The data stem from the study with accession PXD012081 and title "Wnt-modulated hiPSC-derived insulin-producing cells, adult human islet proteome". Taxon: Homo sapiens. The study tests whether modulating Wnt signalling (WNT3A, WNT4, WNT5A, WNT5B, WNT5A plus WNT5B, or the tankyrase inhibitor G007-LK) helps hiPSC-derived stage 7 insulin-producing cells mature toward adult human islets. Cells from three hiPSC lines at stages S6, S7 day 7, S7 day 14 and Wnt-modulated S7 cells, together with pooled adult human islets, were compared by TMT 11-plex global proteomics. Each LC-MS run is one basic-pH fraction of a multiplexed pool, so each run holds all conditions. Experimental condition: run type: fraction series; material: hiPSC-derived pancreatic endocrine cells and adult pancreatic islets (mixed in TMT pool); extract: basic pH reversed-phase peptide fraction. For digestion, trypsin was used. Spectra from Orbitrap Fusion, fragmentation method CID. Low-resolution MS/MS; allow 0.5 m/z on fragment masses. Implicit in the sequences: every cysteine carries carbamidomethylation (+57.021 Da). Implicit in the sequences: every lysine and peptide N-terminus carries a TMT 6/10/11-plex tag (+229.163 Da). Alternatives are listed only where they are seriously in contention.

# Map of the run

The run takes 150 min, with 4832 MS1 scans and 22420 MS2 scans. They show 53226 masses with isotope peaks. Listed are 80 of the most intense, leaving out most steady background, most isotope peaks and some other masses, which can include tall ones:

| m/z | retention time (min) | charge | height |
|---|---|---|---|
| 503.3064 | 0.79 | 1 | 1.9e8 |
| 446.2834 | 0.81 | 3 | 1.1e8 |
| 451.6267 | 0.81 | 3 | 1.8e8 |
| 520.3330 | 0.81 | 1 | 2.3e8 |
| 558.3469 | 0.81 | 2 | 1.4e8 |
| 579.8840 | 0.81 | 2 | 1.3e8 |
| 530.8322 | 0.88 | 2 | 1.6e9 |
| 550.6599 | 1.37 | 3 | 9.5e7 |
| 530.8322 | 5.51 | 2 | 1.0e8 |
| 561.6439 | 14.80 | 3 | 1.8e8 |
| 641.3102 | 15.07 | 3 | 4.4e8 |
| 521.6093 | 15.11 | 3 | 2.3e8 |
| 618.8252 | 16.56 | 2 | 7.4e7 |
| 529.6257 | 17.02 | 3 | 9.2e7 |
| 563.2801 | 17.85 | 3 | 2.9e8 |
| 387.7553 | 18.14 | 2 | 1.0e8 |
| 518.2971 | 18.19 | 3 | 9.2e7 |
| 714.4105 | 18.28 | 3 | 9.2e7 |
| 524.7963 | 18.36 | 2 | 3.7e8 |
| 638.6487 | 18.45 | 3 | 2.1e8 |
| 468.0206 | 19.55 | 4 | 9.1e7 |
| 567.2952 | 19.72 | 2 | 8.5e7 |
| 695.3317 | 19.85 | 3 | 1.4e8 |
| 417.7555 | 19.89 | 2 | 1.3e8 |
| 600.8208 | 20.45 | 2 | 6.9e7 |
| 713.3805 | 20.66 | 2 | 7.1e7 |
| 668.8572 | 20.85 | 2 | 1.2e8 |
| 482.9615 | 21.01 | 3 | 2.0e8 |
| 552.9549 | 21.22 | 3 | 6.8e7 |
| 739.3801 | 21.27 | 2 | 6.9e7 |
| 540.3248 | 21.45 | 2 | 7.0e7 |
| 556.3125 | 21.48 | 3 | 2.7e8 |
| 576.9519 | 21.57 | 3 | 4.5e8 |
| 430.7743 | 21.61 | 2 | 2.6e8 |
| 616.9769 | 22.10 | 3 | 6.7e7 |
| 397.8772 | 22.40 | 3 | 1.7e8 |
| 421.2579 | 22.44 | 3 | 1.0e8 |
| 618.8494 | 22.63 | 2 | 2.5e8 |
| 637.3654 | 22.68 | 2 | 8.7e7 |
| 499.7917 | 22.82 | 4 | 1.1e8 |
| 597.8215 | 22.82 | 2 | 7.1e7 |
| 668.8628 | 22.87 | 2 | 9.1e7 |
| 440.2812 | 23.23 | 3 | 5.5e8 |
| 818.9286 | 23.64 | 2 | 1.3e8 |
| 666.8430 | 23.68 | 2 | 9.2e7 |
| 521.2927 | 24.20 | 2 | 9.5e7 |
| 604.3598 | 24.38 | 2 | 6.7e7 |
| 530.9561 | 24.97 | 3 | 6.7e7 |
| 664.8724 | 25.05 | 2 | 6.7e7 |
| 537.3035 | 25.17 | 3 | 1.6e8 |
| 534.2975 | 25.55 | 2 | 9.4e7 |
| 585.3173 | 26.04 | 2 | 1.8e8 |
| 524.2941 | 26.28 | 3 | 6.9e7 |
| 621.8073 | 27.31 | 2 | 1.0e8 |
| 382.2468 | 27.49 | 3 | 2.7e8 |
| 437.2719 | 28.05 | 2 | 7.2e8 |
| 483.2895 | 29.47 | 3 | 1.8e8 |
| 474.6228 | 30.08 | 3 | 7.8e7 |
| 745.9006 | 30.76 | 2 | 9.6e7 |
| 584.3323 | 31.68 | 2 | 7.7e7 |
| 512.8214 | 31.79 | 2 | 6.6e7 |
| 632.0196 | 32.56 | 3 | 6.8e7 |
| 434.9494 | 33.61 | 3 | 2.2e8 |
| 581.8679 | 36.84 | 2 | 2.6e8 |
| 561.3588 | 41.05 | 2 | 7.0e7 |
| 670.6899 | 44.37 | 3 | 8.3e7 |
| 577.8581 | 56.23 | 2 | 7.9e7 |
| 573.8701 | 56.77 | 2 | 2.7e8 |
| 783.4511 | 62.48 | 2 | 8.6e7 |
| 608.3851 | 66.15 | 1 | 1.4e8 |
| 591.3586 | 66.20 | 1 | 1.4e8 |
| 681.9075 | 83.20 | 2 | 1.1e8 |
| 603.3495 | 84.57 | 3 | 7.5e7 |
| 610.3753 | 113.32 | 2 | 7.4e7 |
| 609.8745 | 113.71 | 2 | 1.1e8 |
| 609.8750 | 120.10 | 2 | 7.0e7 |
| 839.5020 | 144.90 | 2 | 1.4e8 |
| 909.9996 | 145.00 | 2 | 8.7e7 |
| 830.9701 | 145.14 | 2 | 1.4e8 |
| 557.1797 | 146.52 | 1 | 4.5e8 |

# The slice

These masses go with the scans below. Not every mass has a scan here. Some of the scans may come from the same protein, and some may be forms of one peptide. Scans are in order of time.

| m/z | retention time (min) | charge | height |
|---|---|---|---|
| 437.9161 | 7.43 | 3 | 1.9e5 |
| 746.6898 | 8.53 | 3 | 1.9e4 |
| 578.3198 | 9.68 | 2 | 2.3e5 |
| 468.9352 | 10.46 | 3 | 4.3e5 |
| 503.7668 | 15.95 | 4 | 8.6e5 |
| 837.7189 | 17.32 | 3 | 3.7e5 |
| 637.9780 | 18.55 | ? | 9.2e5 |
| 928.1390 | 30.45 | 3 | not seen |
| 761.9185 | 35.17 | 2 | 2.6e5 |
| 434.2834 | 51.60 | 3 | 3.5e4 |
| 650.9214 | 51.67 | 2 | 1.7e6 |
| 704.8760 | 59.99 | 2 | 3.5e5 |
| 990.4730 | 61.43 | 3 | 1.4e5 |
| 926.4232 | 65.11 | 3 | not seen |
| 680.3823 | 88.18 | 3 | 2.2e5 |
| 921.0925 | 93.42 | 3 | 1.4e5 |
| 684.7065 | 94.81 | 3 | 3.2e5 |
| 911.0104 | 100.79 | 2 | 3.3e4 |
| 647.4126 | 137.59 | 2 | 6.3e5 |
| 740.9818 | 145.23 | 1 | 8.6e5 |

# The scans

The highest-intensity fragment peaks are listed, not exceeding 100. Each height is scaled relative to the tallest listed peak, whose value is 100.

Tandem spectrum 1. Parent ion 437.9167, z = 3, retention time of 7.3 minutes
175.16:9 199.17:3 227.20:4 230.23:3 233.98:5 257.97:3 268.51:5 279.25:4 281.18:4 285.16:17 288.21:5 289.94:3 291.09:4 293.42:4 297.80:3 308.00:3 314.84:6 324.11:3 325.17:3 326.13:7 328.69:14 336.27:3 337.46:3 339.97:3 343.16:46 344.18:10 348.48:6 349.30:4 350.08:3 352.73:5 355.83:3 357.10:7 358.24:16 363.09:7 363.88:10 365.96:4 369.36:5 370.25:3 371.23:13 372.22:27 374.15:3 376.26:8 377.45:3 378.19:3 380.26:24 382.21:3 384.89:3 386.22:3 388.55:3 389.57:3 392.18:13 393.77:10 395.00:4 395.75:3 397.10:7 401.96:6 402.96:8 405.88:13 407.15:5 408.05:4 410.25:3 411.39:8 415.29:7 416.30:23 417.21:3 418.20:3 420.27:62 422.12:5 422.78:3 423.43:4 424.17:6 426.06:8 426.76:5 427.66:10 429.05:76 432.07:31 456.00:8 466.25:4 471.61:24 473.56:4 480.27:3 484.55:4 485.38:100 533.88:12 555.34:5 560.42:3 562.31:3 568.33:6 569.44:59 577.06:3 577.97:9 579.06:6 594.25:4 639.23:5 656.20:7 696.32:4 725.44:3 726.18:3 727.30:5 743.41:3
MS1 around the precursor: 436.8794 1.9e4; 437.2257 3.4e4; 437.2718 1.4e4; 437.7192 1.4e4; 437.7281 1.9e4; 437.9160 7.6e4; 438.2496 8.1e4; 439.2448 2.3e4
Fragment matches:
| m/z | ion |
|---|---|
| 175.16 | y1 |
| 285.16 | y5++ |
| 328.69 | y6++ or b5++ |
| 343.16 | y3 |
| 358.24 | a1 |
| 372.22 | b6++ |
| 386.22 | b1 |
| 432.07 | precursor-H2O+++ |
| 485.38 | b8++ |
| 533.88 | b9++ |
| 569.44 | b10++ or y5 |
| 743.41 | b6 |
Matches:
1) RGAAASPEPAR - confident, 99%
From: Matrix-remodeling-associated protein 7 (MXRA7, P84157)

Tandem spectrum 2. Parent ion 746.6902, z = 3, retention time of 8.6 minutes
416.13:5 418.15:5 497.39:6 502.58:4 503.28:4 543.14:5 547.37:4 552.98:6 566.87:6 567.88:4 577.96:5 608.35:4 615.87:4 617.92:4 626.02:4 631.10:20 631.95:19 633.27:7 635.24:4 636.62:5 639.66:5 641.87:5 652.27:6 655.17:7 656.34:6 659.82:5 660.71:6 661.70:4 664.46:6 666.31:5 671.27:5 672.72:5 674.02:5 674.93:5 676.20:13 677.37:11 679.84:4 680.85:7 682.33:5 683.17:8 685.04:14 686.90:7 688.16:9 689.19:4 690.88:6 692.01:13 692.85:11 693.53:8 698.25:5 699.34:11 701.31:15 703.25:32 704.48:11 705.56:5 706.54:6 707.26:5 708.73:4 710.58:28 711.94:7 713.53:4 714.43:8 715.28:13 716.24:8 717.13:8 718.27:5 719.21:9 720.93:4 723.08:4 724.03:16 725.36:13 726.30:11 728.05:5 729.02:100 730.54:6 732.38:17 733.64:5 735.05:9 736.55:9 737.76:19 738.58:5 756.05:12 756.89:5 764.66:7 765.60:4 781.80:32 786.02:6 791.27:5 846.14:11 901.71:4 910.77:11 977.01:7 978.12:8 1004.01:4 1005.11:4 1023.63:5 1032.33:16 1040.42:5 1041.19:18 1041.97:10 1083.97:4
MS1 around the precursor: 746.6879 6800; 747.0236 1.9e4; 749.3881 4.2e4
Fragment matches:
| m/z | ion |
|---|---|
| 418.15 | y4 |
| 676.20 | y6 |
| 703.25 | a3 |
| 781.80 | b11++ |
| 791.27 | y7 |
| 1032.33 | b16++ |
Matches:
1) KGSGSEQEGEDEEGGER - confident, 99%
From: RNA polymerase-associated protein CTR9 homolog (CTR9, Q6PD62)

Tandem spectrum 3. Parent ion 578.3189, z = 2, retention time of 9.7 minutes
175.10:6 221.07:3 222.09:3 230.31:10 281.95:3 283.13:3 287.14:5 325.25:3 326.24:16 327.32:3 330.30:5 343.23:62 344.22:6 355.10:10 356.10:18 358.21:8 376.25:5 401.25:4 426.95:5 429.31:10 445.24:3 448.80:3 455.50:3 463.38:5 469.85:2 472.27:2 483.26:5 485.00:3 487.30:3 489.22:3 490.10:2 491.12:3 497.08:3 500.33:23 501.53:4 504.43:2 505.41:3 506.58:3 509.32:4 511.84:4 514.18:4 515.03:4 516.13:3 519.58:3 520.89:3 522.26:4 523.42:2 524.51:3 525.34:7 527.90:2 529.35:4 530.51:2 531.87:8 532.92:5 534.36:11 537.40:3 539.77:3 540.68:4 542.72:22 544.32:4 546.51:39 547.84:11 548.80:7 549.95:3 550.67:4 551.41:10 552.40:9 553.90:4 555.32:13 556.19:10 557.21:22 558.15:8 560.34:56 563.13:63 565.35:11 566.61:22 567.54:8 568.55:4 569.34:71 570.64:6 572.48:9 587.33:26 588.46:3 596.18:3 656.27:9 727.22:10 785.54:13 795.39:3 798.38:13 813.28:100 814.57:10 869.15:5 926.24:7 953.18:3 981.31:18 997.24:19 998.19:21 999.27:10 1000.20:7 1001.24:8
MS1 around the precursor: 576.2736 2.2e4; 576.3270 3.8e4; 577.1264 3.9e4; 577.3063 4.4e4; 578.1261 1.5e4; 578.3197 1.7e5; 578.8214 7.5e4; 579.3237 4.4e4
Relative to scan 1, this peptide measures about 156.11 Da lighter. The peaks in common include scan 1's y1 and y3. Shifted by that mass: that scan's b6 to 587.33 (b5 here).
Fragment matches:
| m/z | ion |
|---|---|
| 175.10 | y1 |
| 287.14 | b1 |
| 326.24 | y3-NH3 |
| 330.30 | a2 |
| 343.23 | y3 |
| 358.21 | b2 |
| 401.25 | a3 |
| 429.31 | b3 |
| 500.33 | b4 |
| 587.33 | b5 |
| 588.46 | b5 isotope |
| 656.27 | y6 |
| 795.39 | b7-H2O |
| 798.38 | y8 |
| 813.28 | b7 |
Matches:
1) GAAASPEPAR - confident, 99%
From: Matrix-remodeling-associated protein 7 (MXRA7, P84157)

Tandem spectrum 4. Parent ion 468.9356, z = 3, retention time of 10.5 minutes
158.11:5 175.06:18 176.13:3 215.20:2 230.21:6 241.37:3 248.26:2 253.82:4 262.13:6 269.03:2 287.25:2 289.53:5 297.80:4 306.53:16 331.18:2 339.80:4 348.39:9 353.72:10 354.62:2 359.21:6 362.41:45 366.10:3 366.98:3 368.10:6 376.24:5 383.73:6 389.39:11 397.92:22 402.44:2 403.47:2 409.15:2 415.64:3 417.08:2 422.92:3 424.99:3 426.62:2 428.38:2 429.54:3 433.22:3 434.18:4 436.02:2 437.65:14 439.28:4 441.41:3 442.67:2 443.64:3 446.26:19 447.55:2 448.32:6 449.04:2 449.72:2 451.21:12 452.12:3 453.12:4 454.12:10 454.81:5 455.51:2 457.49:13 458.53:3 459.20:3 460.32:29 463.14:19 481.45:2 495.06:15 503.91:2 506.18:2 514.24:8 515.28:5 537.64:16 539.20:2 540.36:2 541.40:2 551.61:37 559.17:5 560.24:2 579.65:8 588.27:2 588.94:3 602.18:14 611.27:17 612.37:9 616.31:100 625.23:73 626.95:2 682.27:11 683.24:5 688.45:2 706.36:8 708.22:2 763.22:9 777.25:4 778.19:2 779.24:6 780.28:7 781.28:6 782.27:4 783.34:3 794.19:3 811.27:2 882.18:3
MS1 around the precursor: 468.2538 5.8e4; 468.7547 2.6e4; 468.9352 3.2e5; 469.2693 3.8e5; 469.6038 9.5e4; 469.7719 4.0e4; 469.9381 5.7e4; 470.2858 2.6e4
Fragment matches:
| m/z | ion |
|---|---|
| 175.06 | y1 |
| 306.53 | y5++ |
| 362.41 | b4++ |
| 397.92 | b5++ |
| 437.65 | b6-NH3++ or b6-H2O++ |
| 446.26 | b6++ |
| 463.14 | precursor-H2O+++ |
| 495.06 | b7++ |
| 514.24 | y4 |
| 551.61 | b8++ |
| 611.27 | y5 |
| 612.37 | y5 isotope |
| 616.31 | b9++ |
| 682.27 | y6 |
| 683.24 | y6 isotope |
Matches:
1) HRAEAPPLER - confident, 99%
From: Interferon-inducible double-stranded RNA-dependent protein kinase activator A (PRKRA, O75569)

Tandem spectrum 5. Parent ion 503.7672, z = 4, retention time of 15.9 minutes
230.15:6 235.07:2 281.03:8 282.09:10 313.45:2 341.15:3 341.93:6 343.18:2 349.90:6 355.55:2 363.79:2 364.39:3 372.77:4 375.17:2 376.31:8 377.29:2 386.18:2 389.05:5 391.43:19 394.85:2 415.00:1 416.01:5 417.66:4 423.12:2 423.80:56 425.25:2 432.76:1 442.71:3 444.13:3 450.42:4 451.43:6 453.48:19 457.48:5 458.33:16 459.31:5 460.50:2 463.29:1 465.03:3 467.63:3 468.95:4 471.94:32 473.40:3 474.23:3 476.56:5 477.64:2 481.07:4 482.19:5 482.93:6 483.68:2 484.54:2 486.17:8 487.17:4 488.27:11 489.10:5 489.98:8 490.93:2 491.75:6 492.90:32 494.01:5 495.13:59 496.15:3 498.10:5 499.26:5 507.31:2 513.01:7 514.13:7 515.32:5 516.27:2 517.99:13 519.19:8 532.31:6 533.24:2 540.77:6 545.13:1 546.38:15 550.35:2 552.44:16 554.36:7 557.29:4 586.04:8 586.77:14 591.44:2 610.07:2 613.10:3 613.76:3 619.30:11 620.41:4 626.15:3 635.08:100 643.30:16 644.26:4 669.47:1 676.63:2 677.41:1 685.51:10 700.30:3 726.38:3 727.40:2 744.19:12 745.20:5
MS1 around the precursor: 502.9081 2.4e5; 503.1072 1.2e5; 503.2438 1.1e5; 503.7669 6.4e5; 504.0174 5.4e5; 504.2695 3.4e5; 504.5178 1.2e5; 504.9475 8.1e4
Fragment matches:
| m/z | ion |
|---|---|
| 376.31 | y1 |
| 377.29 | y1 isotope |
| 391.43 | y7+++ |
| 423.80 | y8+++ |
| 453.48 | y5++ |
| 458.33 | b2 |
| 459.31 | b2 isotope |
| 517.99 | y6++ |
| 586.77 | y7++ |
| 619.30 | b9++ |
| 635.08 | y8++ |
| 643.30 | b4 |
| 644.26 | b4 isotope |
| 685.51 | y9++ |
Matches:
1) LDGQTPHEEREDK - confident, 99%
From: Isoform 2 of SWI/SNF-related matrix-associated actin-dependent regulator of chromatin subfamily A member 1 (SMARCA1, P28370-1)

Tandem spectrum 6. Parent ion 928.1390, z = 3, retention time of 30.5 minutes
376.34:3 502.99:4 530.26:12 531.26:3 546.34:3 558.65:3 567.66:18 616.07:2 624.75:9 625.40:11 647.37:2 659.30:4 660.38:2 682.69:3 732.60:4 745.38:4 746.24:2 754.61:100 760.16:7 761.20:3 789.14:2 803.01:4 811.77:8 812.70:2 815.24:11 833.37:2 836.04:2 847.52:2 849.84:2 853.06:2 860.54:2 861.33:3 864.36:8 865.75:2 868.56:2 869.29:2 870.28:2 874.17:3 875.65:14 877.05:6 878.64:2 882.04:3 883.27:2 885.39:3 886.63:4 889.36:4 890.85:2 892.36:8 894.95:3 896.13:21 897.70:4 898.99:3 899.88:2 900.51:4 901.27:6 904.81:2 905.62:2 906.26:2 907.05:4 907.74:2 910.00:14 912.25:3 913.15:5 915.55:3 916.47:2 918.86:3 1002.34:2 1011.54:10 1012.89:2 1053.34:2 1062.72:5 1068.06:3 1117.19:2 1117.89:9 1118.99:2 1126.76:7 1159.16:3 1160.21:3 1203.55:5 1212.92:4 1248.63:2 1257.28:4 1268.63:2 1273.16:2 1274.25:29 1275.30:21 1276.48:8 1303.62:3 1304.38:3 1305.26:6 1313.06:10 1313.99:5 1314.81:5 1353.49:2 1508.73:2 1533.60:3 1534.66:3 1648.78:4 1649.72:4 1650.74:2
Fragment matches:
| m/z | ion |
|---|---|
| 530.26 | b3 |
| 531.26 | b3 isotope |
| 546.34 | y3 |
| 567.66 | y6++ |
| 624.75 | y7++ |
| 647.37 | y4 |
| 659.30 | b4 |
| 660.38 | b4 isotope |
| 754.61 | y10++ |
| 760.16 | b5 |
| 761.20 | b5 isotope |
| 811.77 | y11++ |
| 889.36 | b15++ |
| 1011.54 | y15++ |
| 1068.06 | b16++ |
| 1274.25 | b10 |
| 1275.30 | b10 isotope |
| 1533.60 | b13 |
| 1534.66 | b13 isotope |
Matches:
1) QGDETPSTNN[+0.9840]GSDDEKTGLK with an M+1 precursor - fairly confident, 85%
From: Rab GTPase-activating protein 1 (RABGAP1, Q9Y3P9)

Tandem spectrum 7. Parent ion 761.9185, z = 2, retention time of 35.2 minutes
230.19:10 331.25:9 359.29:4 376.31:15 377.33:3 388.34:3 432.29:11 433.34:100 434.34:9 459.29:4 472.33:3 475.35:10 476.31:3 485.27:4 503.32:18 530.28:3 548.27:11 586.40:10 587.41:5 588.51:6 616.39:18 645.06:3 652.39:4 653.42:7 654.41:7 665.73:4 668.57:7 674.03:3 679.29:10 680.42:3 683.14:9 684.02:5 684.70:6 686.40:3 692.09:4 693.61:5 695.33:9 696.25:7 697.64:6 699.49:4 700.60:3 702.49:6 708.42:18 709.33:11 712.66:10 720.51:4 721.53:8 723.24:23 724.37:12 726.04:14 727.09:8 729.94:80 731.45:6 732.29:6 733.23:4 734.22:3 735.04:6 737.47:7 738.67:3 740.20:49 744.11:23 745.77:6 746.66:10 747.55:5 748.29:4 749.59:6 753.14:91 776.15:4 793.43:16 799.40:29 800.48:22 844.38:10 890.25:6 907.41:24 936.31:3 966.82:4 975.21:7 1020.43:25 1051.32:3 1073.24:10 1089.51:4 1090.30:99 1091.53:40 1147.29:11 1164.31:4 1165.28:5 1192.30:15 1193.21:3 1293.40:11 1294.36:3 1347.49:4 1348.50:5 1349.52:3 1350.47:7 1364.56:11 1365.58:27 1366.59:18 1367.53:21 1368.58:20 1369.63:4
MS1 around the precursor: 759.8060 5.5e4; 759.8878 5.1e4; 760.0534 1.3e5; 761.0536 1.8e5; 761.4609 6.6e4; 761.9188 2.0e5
Fragment matches:
| m/z | ion |
|---|---|
| 331.25 | b1 |
| 359.29 | y1-NH3 |
| 376.31 | y1 |
| 377.33 | y1 isotope |
| 432.29 | b2 |
| 433.34 | y2 |
| 434.34 | y2 isotope |
| 475.35 | a3 |
| 485.27 | b3-H2O |
| 503.32 | b3 |
| 530.28 | y3-H2O |
| 548.27 | y3 |
| 616.39 | b4 |
| 679.29 | y4 |
| 680.42 | y4 isotope |
| 753.14 | precursor-H2O++ |
| 793.43 | y5 |
| 844.38 | b6 |
| 907.41 | y6 |
| 1020.43 | y7 |
| 1090.30 | b8 |
| 1091.53 | y8 |
| 1147.29 | b9 |
Matches:
1) TTALNNMDGK - confident, 99%
From: Lysine-specific demethylase RSBN1L (RSBN1L, Q6PCB5)

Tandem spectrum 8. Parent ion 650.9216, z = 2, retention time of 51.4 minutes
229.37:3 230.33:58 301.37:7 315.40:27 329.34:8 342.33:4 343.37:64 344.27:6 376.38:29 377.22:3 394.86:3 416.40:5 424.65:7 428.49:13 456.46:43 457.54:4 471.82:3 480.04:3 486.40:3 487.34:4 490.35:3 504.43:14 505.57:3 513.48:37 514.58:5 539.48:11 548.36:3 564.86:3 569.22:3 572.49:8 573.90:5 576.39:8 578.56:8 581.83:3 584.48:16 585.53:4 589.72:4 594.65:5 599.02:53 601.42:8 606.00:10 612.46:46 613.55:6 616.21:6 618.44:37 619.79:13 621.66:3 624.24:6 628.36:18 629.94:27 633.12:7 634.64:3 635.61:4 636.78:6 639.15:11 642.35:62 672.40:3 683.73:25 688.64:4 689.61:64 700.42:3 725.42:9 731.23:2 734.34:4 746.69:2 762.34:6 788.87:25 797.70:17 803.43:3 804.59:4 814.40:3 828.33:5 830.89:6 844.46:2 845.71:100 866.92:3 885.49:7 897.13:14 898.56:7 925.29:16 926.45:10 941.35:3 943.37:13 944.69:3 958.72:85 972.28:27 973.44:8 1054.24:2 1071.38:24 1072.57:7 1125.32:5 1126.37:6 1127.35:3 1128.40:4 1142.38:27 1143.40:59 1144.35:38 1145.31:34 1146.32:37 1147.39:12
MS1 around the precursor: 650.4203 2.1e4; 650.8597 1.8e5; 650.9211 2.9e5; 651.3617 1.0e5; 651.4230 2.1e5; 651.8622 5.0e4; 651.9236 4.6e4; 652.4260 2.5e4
Fragment matches:
| m/z | ion |
|---|---|
| 315.40 | a1 |
| 343.37 | b1 |
| 376.38 | y1 |
| 377.22 | y1 isotope |
| 428.49 | a2 |
| 456.46 | b2 |
| 457.54 | b2 isotope |
| 486.40 | y2-H2O |
| 504.43 | y2 |
| 505.57 | y2 isotope |
| 513.48 | b3 |
| 514.58 | b3 isotope |
| 594.65 | b4-H2O |
| 612.46 | b4 |
| 613.55 | b4 isotope |
| 618.44 | y3 |
| 642.35 | precursor-H2O++ |
| 683.73 | b5 |
| 689.61 | y4 |
| 797.70 | b6 |
| 845.71 | y6 |
| 958.72 | y7 |
Matches:
1) LIGVANQK - confident, 99%
From: HEAT repeat-containing protein 1 (HEATR1, Q9H583)

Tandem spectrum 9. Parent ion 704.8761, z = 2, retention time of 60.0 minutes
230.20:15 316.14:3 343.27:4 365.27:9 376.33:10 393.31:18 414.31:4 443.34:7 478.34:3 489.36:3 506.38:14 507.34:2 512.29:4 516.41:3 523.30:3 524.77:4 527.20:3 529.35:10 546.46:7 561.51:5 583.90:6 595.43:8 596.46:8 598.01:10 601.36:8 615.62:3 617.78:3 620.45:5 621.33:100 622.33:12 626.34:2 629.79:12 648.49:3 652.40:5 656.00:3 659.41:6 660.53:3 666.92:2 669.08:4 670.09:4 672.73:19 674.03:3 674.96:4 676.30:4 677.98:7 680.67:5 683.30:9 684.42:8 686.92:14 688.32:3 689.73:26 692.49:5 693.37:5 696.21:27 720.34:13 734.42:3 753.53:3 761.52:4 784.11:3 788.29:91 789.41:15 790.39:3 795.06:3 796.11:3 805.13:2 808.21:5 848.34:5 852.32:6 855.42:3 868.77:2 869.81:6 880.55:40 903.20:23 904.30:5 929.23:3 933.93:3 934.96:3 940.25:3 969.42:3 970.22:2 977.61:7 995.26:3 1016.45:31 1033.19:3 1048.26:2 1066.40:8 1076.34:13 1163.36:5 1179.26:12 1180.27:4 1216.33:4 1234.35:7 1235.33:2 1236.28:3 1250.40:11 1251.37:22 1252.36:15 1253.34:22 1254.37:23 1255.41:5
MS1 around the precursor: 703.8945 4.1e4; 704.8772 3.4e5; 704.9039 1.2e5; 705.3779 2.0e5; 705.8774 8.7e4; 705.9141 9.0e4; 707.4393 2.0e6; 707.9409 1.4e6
Fragment matches:
| m/z | ion |
|---|---|
| 316.14 | y3-NH3 |
| 365.27 | a1 |
| 393.31 | b1 |
| 414.31 | y4-H2O |
| 478.34 | a2 |
| 506.38 | b2 |
| 507.34 | b2 isotope |
| 512.29 | y5-NH3 |
| 529.35 | y5 |
| 621.33 | b3 |
| 622.33 | b3 isotope |
| 692.49 | a4 |
| 720.34 | b4 |
| 788.29 | y7 |
| 789.41 | y7 isotope |
| 880.55 | b5 |
| 903.20 | y8 |
| 904.30 | y8 isotope |
| 977.61 | b6 |
| 1016.45 | y9 |
| 1076.34 | b7 |
Matches:
1) YLDVCPVSAR - confident, 99%
From: Histone-lysine N-methyltransferase SETD1A (SETD1A, O15047)

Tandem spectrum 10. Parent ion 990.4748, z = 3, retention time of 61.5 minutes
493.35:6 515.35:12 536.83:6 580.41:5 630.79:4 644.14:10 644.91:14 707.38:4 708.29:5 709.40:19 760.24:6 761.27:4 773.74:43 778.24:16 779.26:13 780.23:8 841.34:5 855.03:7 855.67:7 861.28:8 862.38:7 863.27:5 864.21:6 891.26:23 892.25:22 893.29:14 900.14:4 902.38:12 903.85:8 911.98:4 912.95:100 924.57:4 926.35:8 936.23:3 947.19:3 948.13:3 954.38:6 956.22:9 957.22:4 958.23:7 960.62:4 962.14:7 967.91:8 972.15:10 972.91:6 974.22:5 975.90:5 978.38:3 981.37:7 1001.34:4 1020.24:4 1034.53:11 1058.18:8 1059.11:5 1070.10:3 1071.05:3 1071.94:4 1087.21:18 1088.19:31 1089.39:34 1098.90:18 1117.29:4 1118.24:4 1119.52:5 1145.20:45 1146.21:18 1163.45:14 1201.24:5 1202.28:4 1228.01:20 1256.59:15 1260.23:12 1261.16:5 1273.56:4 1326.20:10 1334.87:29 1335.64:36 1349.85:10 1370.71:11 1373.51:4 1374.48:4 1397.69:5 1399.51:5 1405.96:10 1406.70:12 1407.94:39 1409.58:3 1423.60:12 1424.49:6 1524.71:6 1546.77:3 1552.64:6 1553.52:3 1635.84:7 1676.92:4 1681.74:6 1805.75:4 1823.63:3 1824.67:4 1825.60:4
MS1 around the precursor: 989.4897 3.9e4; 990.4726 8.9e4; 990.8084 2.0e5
Fragment matches:
| m/z | ion |
|---|---|
| 515.35 | y4 |
| 630.79 | y11++ |
| 644.14 | y5 |
| 644.91 | b8++ |
| 709.40 | b9++ |
| 773.74 | b10++ or y6 |
| 841.34 | y14++ |
| 902.38 | y7 |
| 912.95 | b12++ |
| 956.22 | b13++ |
| 1001.34 | y8 |
| 1034.53 | b15++ |
| 1098.90 | b16++ |
| 1145.20 | y10 |
| 1146.21 | y10 isotope |
| 1163.45 | b17++ |
| 1228.01 | b18++ |
| 1256.59 | b19++ |
| 1326.20 | y21-H2O++ |
| 1334.87 | y21++ |
| 1349.85 | b20++ |
| 1423.60 | y12 |
| 1424.49 | y12 isotope |
| 1546.77 | b10 |
| 1552.64 | y13 |
| 1553.52 | y13 isotope |
| 1681.74 | y14 |
Matches:
1) APTKESSEEEYDSGVEEEGWPR - confident, 99%
From: ATP-dependent clpX-like chaperone, mitochondrial (CLPX, O76031)

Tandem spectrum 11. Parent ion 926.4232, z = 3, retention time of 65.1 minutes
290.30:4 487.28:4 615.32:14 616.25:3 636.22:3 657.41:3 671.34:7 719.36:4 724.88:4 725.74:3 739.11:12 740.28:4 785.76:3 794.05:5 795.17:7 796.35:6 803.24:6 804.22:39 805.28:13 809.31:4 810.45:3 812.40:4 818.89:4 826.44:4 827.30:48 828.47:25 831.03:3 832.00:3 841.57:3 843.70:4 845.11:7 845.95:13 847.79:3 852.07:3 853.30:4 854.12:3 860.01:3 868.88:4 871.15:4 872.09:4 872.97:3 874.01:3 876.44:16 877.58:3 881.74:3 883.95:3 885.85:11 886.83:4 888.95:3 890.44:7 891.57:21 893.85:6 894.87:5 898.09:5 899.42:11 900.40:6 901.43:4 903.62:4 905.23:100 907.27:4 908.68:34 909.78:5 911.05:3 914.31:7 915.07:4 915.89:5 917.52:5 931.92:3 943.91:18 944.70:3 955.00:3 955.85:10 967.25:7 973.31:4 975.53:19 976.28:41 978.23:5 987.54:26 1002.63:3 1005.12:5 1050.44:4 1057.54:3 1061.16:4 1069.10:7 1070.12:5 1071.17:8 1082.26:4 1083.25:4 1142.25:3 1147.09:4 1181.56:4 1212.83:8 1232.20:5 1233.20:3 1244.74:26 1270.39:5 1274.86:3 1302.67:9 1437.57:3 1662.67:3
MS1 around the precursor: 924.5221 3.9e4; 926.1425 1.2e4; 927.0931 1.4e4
Fragment matches:
| m/z | ion |
|---|---|
| 487.28 | b2 |
| 615.32 | b3 |
| 616.25 | b3 isotope |
| 636.22 | y6 |
| 804.22 | y8 |
| 805.28 | y8 isotope |
| 827.30 | b5 |
| 828.47 | b5 isotope |
| 845.95 | b13-H2O++ |
| 976.28 | y18++ |
| 987.54 | b15++ |
| 1181.56 | y22++ |
| 1244.74 | b21++ |
| 1270.39 | b9 |
Matches:
1) WAQPDPM[+15.9949]AQAGFYHQPASSGDDR - confident, 99%
From: Dual E2 ubiquitin-conjugating enzyme/E3 ubiquitin-protein ligase BIRC6 (BIRC6, Q9NR09)

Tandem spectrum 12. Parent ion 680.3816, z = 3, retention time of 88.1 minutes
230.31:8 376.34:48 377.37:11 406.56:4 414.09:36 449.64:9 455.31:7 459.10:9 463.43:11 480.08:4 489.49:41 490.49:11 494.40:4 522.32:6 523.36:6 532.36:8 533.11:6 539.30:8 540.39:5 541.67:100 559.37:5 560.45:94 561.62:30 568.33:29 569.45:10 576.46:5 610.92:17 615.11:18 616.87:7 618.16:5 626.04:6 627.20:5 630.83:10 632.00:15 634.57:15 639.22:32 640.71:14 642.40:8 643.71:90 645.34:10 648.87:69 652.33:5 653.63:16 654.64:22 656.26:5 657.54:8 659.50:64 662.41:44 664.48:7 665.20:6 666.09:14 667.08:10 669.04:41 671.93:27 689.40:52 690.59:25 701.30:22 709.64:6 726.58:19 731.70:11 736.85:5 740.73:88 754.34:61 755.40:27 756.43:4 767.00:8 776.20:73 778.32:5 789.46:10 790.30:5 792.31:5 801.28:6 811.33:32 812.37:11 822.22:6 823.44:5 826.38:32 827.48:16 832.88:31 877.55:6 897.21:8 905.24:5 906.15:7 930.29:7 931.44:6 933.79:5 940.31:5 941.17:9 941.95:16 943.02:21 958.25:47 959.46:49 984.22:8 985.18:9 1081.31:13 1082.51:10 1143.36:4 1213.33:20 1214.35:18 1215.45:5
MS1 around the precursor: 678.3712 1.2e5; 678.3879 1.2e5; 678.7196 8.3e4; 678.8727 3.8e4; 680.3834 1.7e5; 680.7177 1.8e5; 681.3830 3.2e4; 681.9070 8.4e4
Fragment matches:
| m/z | ion |
|---|---|
| 376.34 | y1 |
| 377.37 | y1 isotope |
| 455.31 | b3 |
| 489.49 | y2 |
| 490.49 | y2 isotope |
| 532.36 | y8-H2O++ |
| 541.67 | y8++ |
| 560.45 | y3 |
| 561.62 | y3 isotope |
| 568.33 | b4 |
| 569.45 | b4 isotope |
| 615.11 | y9++ |
| 639.22 | b5 |
| 643.71 | y10++ |
| 689.40 | y4 |
| 690.59 | y4 isotope |
| 701.30 | y11++ |
| 740.73 | b13++ |
| 754.34 | b6 |
| 755.40 | b6 isotope |
| 776.20 | b14++ |
| 811.33 | b7 |
| 812.37 | b7 isotope |
| 826.38 | y5 |
| 827.48 | y5 isotope |
| 832.88 | b15++ |
Matches:
1) GPALAN[+0.9840]GFPSAHEALK - confident, 98%
From: Proline and serine-rich protein 2 (PROSER2, Q86WR7)

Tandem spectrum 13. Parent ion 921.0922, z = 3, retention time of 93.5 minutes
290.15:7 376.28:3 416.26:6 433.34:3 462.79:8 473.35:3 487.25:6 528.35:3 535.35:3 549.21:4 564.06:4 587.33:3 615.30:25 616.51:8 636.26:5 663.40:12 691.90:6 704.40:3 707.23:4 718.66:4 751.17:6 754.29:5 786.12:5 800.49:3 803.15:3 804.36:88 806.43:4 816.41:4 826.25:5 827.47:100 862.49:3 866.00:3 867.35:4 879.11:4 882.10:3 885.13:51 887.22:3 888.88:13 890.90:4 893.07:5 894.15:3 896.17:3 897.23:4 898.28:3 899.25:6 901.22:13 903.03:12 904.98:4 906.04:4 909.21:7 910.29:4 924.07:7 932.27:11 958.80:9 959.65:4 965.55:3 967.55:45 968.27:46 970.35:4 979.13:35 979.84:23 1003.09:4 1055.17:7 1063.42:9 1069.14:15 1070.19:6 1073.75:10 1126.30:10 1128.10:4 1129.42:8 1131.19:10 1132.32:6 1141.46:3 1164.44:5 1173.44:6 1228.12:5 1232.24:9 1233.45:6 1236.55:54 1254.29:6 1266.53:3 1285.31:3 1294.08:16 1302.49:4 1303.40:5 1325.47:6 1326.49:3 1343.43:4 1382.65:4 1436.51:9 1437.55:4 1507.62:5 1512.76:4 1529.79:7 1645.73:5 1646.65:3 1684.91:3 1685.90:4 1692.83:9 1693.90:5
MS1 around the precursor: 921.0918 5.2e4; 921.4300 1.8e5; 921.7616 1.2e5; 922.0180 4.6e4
Compared with scan 11, the neutral mass is about 15.99 Da lighter. Shared peaks include that scan's b2, b3, b5, y6 and y8. Moved by the same mass, divided by the ion's charge: scan 11's b15++ to 979.13, b21++ to 1236.55, y18++ to 968.27, y22++ to 1173.44.
Fragment matches:
| m/z | ion |
|---|---|
| 290.15 | y2 |
| 416.26 | b1 |
| 462.79 | b6++ |
| 487.25 | b2 |
| 549.21 | y5 |
| 587.33 | a3 |
| 615.30 | b3 |
| 636.26 | y6 |
| 663.40 | b10++ |
| 691.90 | b11++ |
| 707.23 | y7 |
| 754.29 | y14++ |
| 804.36 | y8 |
| 827.47 | b5 |
| 932.27 | y9 |
| 958.80 | y18-H2O++ |
| 968.27 | y18++ |
| 979.13 | b15++ |
| 1063.42 | b17++ |
| 1069.14 | y10 |
| 1070.19 | y10 isotope |
| 1073.75 | y20++ |
| 1126.30 | b8 |
| 1129.42 | y21-NH3++ or y21-H2O++ |
| 1173.44 | y22++ |
| 1232.24 | y11 |
| 1236.55 | b21++ |
| 1294.08 | b22++ |
| 1325.47 | b10 |
| 1326.49 | b10 isotope |
| 1382.65 | b11 |
| 1436.51 | y13 |
| 1437.55 | y13 isotope |
| 1507.62 | y14 |
| 1529.79 | b12 |
| 1692.83 | b13 |
| 1693.90 | b13 isotope |
Matches:
1) WAQPDPMAQAGFYHQPASSGDDR - confident, 99%
From: Dual E2 ubiquitin-conjugating enzyme/E3 ubiquitin-protein ligase BIRC6 (BIRC6, Q9NR09)

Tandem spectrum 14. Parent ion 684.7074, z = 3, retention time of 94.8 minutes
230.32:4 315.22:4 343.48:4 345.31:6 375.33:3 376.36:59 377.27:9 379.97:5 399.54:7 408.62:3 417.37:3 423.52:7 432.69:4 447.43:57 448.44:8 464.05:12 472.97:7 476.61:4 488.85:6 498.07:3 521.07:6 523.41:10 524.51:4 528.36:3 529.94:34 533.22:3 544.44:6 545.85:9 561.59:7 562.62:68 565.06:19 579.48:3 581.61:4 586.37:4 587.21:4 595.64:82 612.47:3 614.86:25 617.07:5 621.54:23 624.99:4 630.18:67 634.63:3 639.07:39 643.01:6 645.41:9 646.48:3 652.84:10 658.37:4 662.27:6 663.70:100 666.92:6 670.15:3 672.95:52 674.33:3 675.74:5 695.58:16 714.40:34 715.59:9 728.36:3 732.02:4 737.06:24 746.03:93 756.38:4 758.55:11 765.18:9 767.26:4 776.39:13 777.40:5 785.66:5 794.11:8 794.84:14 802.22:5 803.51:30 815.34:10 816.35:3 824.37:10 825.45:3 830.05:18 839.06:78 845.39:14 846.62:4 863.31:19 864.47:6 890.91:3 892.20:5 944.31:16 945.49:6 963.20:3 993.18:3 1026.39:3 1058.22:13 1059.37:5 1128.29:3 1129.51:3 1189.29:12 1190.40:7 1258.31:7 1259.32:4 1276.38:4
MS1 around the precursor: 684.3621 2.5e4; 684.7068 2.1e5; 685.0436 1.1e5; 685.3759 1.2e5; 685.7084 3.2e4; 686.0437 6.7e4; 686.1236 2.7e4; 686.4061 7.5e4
Fragment matches:
| m/z | ion |
|---|---|
| 315.22 | a1 |
| 376.36 | y1 |
| 377.27 | y1 isotope |
| 447.43 | y2 |
| 448.44 | y2 isotope |
| 529.94 | b8++ |
| 545.85 | y8-H2O++ |
| 562.62 | y3 |
| 595.64 | b9++ |
| 639.07 | b10++ |
| 645.41 | y4-H2O |
| 646.48 | y4-H2O isotope |
| 663.70 | y4 |
| 695.58 | b11++ |
| 714.40 | b5 |
| 715.59 | b5 isotope |
| 737.06 | b12-H2O++ |
| 746.03 | b12++ |
| 758.55 | y5-H2O |
| 776.39 | y5 |
| 777.40 | y5 isotope |
| 803.51 | b13++ |
| 815.34 | b6 |
| 816.35 | b6 isotope |
| 830.05 | b14-H2O++ |
| 839.06 | b14++ |
| 845.39 | y6-H2O |
| 863.31 | y6 |
| 864.47 | y6 isotope |
| 944.31 | b7 |
| 945.49 | b7 isotope |
Matches:
1) INGTVTENMSLTDAK - confident, 99%
From: Tight junction protein 1 (TJP1, Q07157)

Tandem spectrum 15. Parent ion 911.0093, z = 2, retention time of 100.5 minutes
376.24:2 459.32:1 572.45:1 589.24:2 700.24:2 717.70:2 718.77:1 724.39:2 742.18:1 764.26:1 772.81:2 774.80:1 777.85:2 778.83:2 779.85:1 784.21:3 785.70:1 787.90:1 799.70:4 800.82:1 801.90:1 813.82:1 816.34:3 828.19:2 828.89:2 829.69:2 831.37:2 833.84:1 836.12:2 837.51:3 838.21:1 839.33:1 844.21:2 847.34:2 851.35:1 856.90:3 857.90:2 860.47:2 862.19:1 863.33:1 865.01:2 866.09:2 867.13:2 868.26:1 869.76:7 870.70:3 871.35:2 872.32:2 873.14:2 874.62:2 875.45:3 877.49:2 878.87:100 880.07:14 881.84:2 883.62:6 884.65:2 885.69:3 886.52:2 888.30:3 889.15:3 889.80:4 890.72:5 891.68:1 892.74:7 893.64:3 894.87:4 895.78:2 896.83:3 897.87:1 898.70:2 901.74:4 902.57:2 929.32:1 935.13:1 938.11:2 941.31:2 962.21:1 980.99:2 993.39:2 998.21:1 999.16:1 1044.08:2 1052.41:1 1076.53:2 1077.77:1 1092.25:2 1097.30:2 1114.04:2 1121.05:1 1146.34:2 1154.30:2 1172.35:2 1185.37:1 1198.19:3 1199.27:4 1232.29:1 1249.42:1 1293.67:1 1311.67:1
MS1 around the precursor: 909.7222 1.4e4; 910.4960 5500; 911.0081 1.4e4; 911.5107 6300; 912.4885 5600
Fragment matches:
| m/z | ion |
|---|---|
| 724.39 | y6 |
Matches:
1) TQLQQLGVTLSM[+15.9949]TR - fairly confident, 90%
From: Nucleoporin p54 (NUP54, Q7Z3B4)

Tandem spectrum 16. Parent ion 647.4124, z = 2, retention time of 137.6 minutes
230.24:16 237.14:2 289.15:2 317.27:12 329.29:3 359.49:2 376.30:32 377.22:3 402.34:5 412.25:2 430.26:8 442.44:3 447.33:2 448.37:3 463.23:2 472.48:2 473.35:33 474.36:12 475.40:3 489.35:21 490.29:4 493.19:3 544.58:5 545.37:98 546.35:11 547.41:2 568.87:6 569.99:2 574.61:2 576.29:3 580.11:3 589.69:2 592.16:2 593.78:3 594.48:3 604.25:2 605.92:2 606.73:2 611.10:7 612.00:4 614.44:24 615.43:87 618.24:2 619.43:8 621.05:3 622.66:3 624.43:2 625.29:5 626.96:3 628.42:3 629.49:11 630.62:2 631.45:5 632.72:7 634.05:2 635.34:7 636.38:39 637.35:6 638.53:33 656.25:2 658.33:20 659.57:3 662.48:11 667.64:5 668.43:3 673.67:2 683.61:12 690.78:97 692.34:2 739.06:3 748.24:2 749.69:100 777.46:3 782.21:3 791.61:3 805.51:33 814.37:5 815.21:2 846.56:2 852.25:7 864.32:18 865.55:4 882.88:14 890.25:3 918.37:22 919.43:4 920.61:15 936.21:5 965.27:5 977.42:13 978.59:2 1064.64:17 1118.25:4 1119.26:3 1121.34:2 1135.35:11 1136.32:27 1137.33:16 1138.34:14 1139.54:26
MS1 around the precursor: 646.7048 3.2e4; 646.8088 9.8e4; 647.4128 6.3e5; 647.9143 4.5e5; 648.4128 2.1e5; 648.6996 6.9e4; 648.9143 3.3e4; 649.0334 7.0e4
Fragment matches:
| m/z | ion |
|---|---|
| 289.15 | a1 |
| 317.27 | b1 |
| 376.30 | y1 |
| 377.22 | y1 isotope |
| 402.34 | a2 |
| 412.25 | b2-H2O |
| 430.26 | b2 |
| 489.35 | y2 |
| 490.29 | y2 isotope |
| 545.37 | b3 |
| 546.35 | b3 isotope |
| 619.43 | y3-NH3 |
| 636.38 | y3 |
| 637.35 | y3 isotope |
| 638.53 | precursor-H2O++ |
| 658.33 | b4 |
| 749.69 | y4 |
| 805.51 | b5 |
| 846.56 | y5-H2O |
| 864.32 | y5 |
| 918.37 | b6 |
| 919.43 | b6 isotope |
| 977.42 | y6 |
| 978.59 | y6 isotope |
Matches:
1) SLDIFIK - confident, 99%
From: HEAT repeat-containing protein 1 (HEATR1, Q9H583)

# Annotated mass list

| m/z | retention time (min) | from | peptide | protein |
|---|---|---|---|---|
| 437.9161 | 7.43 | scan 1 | RGAAASPEPAR | MXRA7 |
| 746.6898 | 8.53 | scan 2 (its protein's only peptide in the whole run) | KGSGSEQEGEDEEGGER | CTR9 (rests on one peptide) |
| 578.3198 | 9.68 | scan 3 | GAAASPEPAR | MXRA7 |
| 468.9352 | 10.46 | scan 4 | HRAEAPPLER | PRKRA |
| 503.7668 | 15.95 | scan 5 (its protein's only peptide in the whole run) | LDGQTPHEEREDK | SMARCA1 (rests on one peptide) |
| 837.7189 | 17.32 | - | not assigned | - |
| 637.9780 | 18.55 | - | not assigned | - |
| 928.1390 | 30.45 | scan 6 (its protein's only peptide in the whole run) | QGDETPSTNN[+0.9840]GSDDEKTGLK with an M+1 precursor | RABGAP1 (rests on one peptide) |
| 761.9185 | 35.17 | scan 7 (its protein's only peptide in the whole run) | TTALNNMDGK | RSBN1L (rests on one peptide) |
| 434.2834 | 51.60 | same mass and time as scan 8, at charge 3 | LIGVANQK | HEATR1 |
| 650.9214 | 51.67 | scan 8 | LIGVANQK | HEATR1 |
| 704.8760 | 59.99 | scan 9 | YLDVCPVSAR | SETD1A |
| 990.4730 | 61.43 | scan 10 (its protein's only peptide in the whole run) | APTKESSEEEYDSGVEEEGWPR | CLPX (rests on one peptide) |
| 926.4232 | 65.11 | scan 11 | WAQPDPM[+15.9949]AQAGFYHQPASSGDDR | BIRC6 |
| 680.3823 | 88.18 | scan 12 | GPALAN[+0.9840]GFPSAHEALK | PROSER2 |
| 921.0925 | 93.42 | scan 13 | WAQPDPMAQAGFYHQPASSGDDR | BIRC6 |
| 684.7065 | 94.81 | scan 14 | INGTVTENMSLTDAK | TJP1 |
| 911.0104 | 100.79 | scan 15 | TQLQQLGVTLSM[+15.9949]TR | NUP54 |
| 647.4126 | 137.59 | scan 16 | SLDIFIK | HEATR1 |
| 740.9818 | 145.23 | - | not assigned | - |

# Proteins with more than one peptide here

- Scans 1 and 3: 2 peptides of Matrix-remodeling-associated protein 7 (MXRA7, P84157). These scans cover residues 29-39 of its 204 residues.
- Scans 8 and 16: 2 peptides of HEAT repeat-containing protein 1 (HEATR1, Q9H583). These scans cover residues 656-663 and 1081-1087 of its 2144 residues.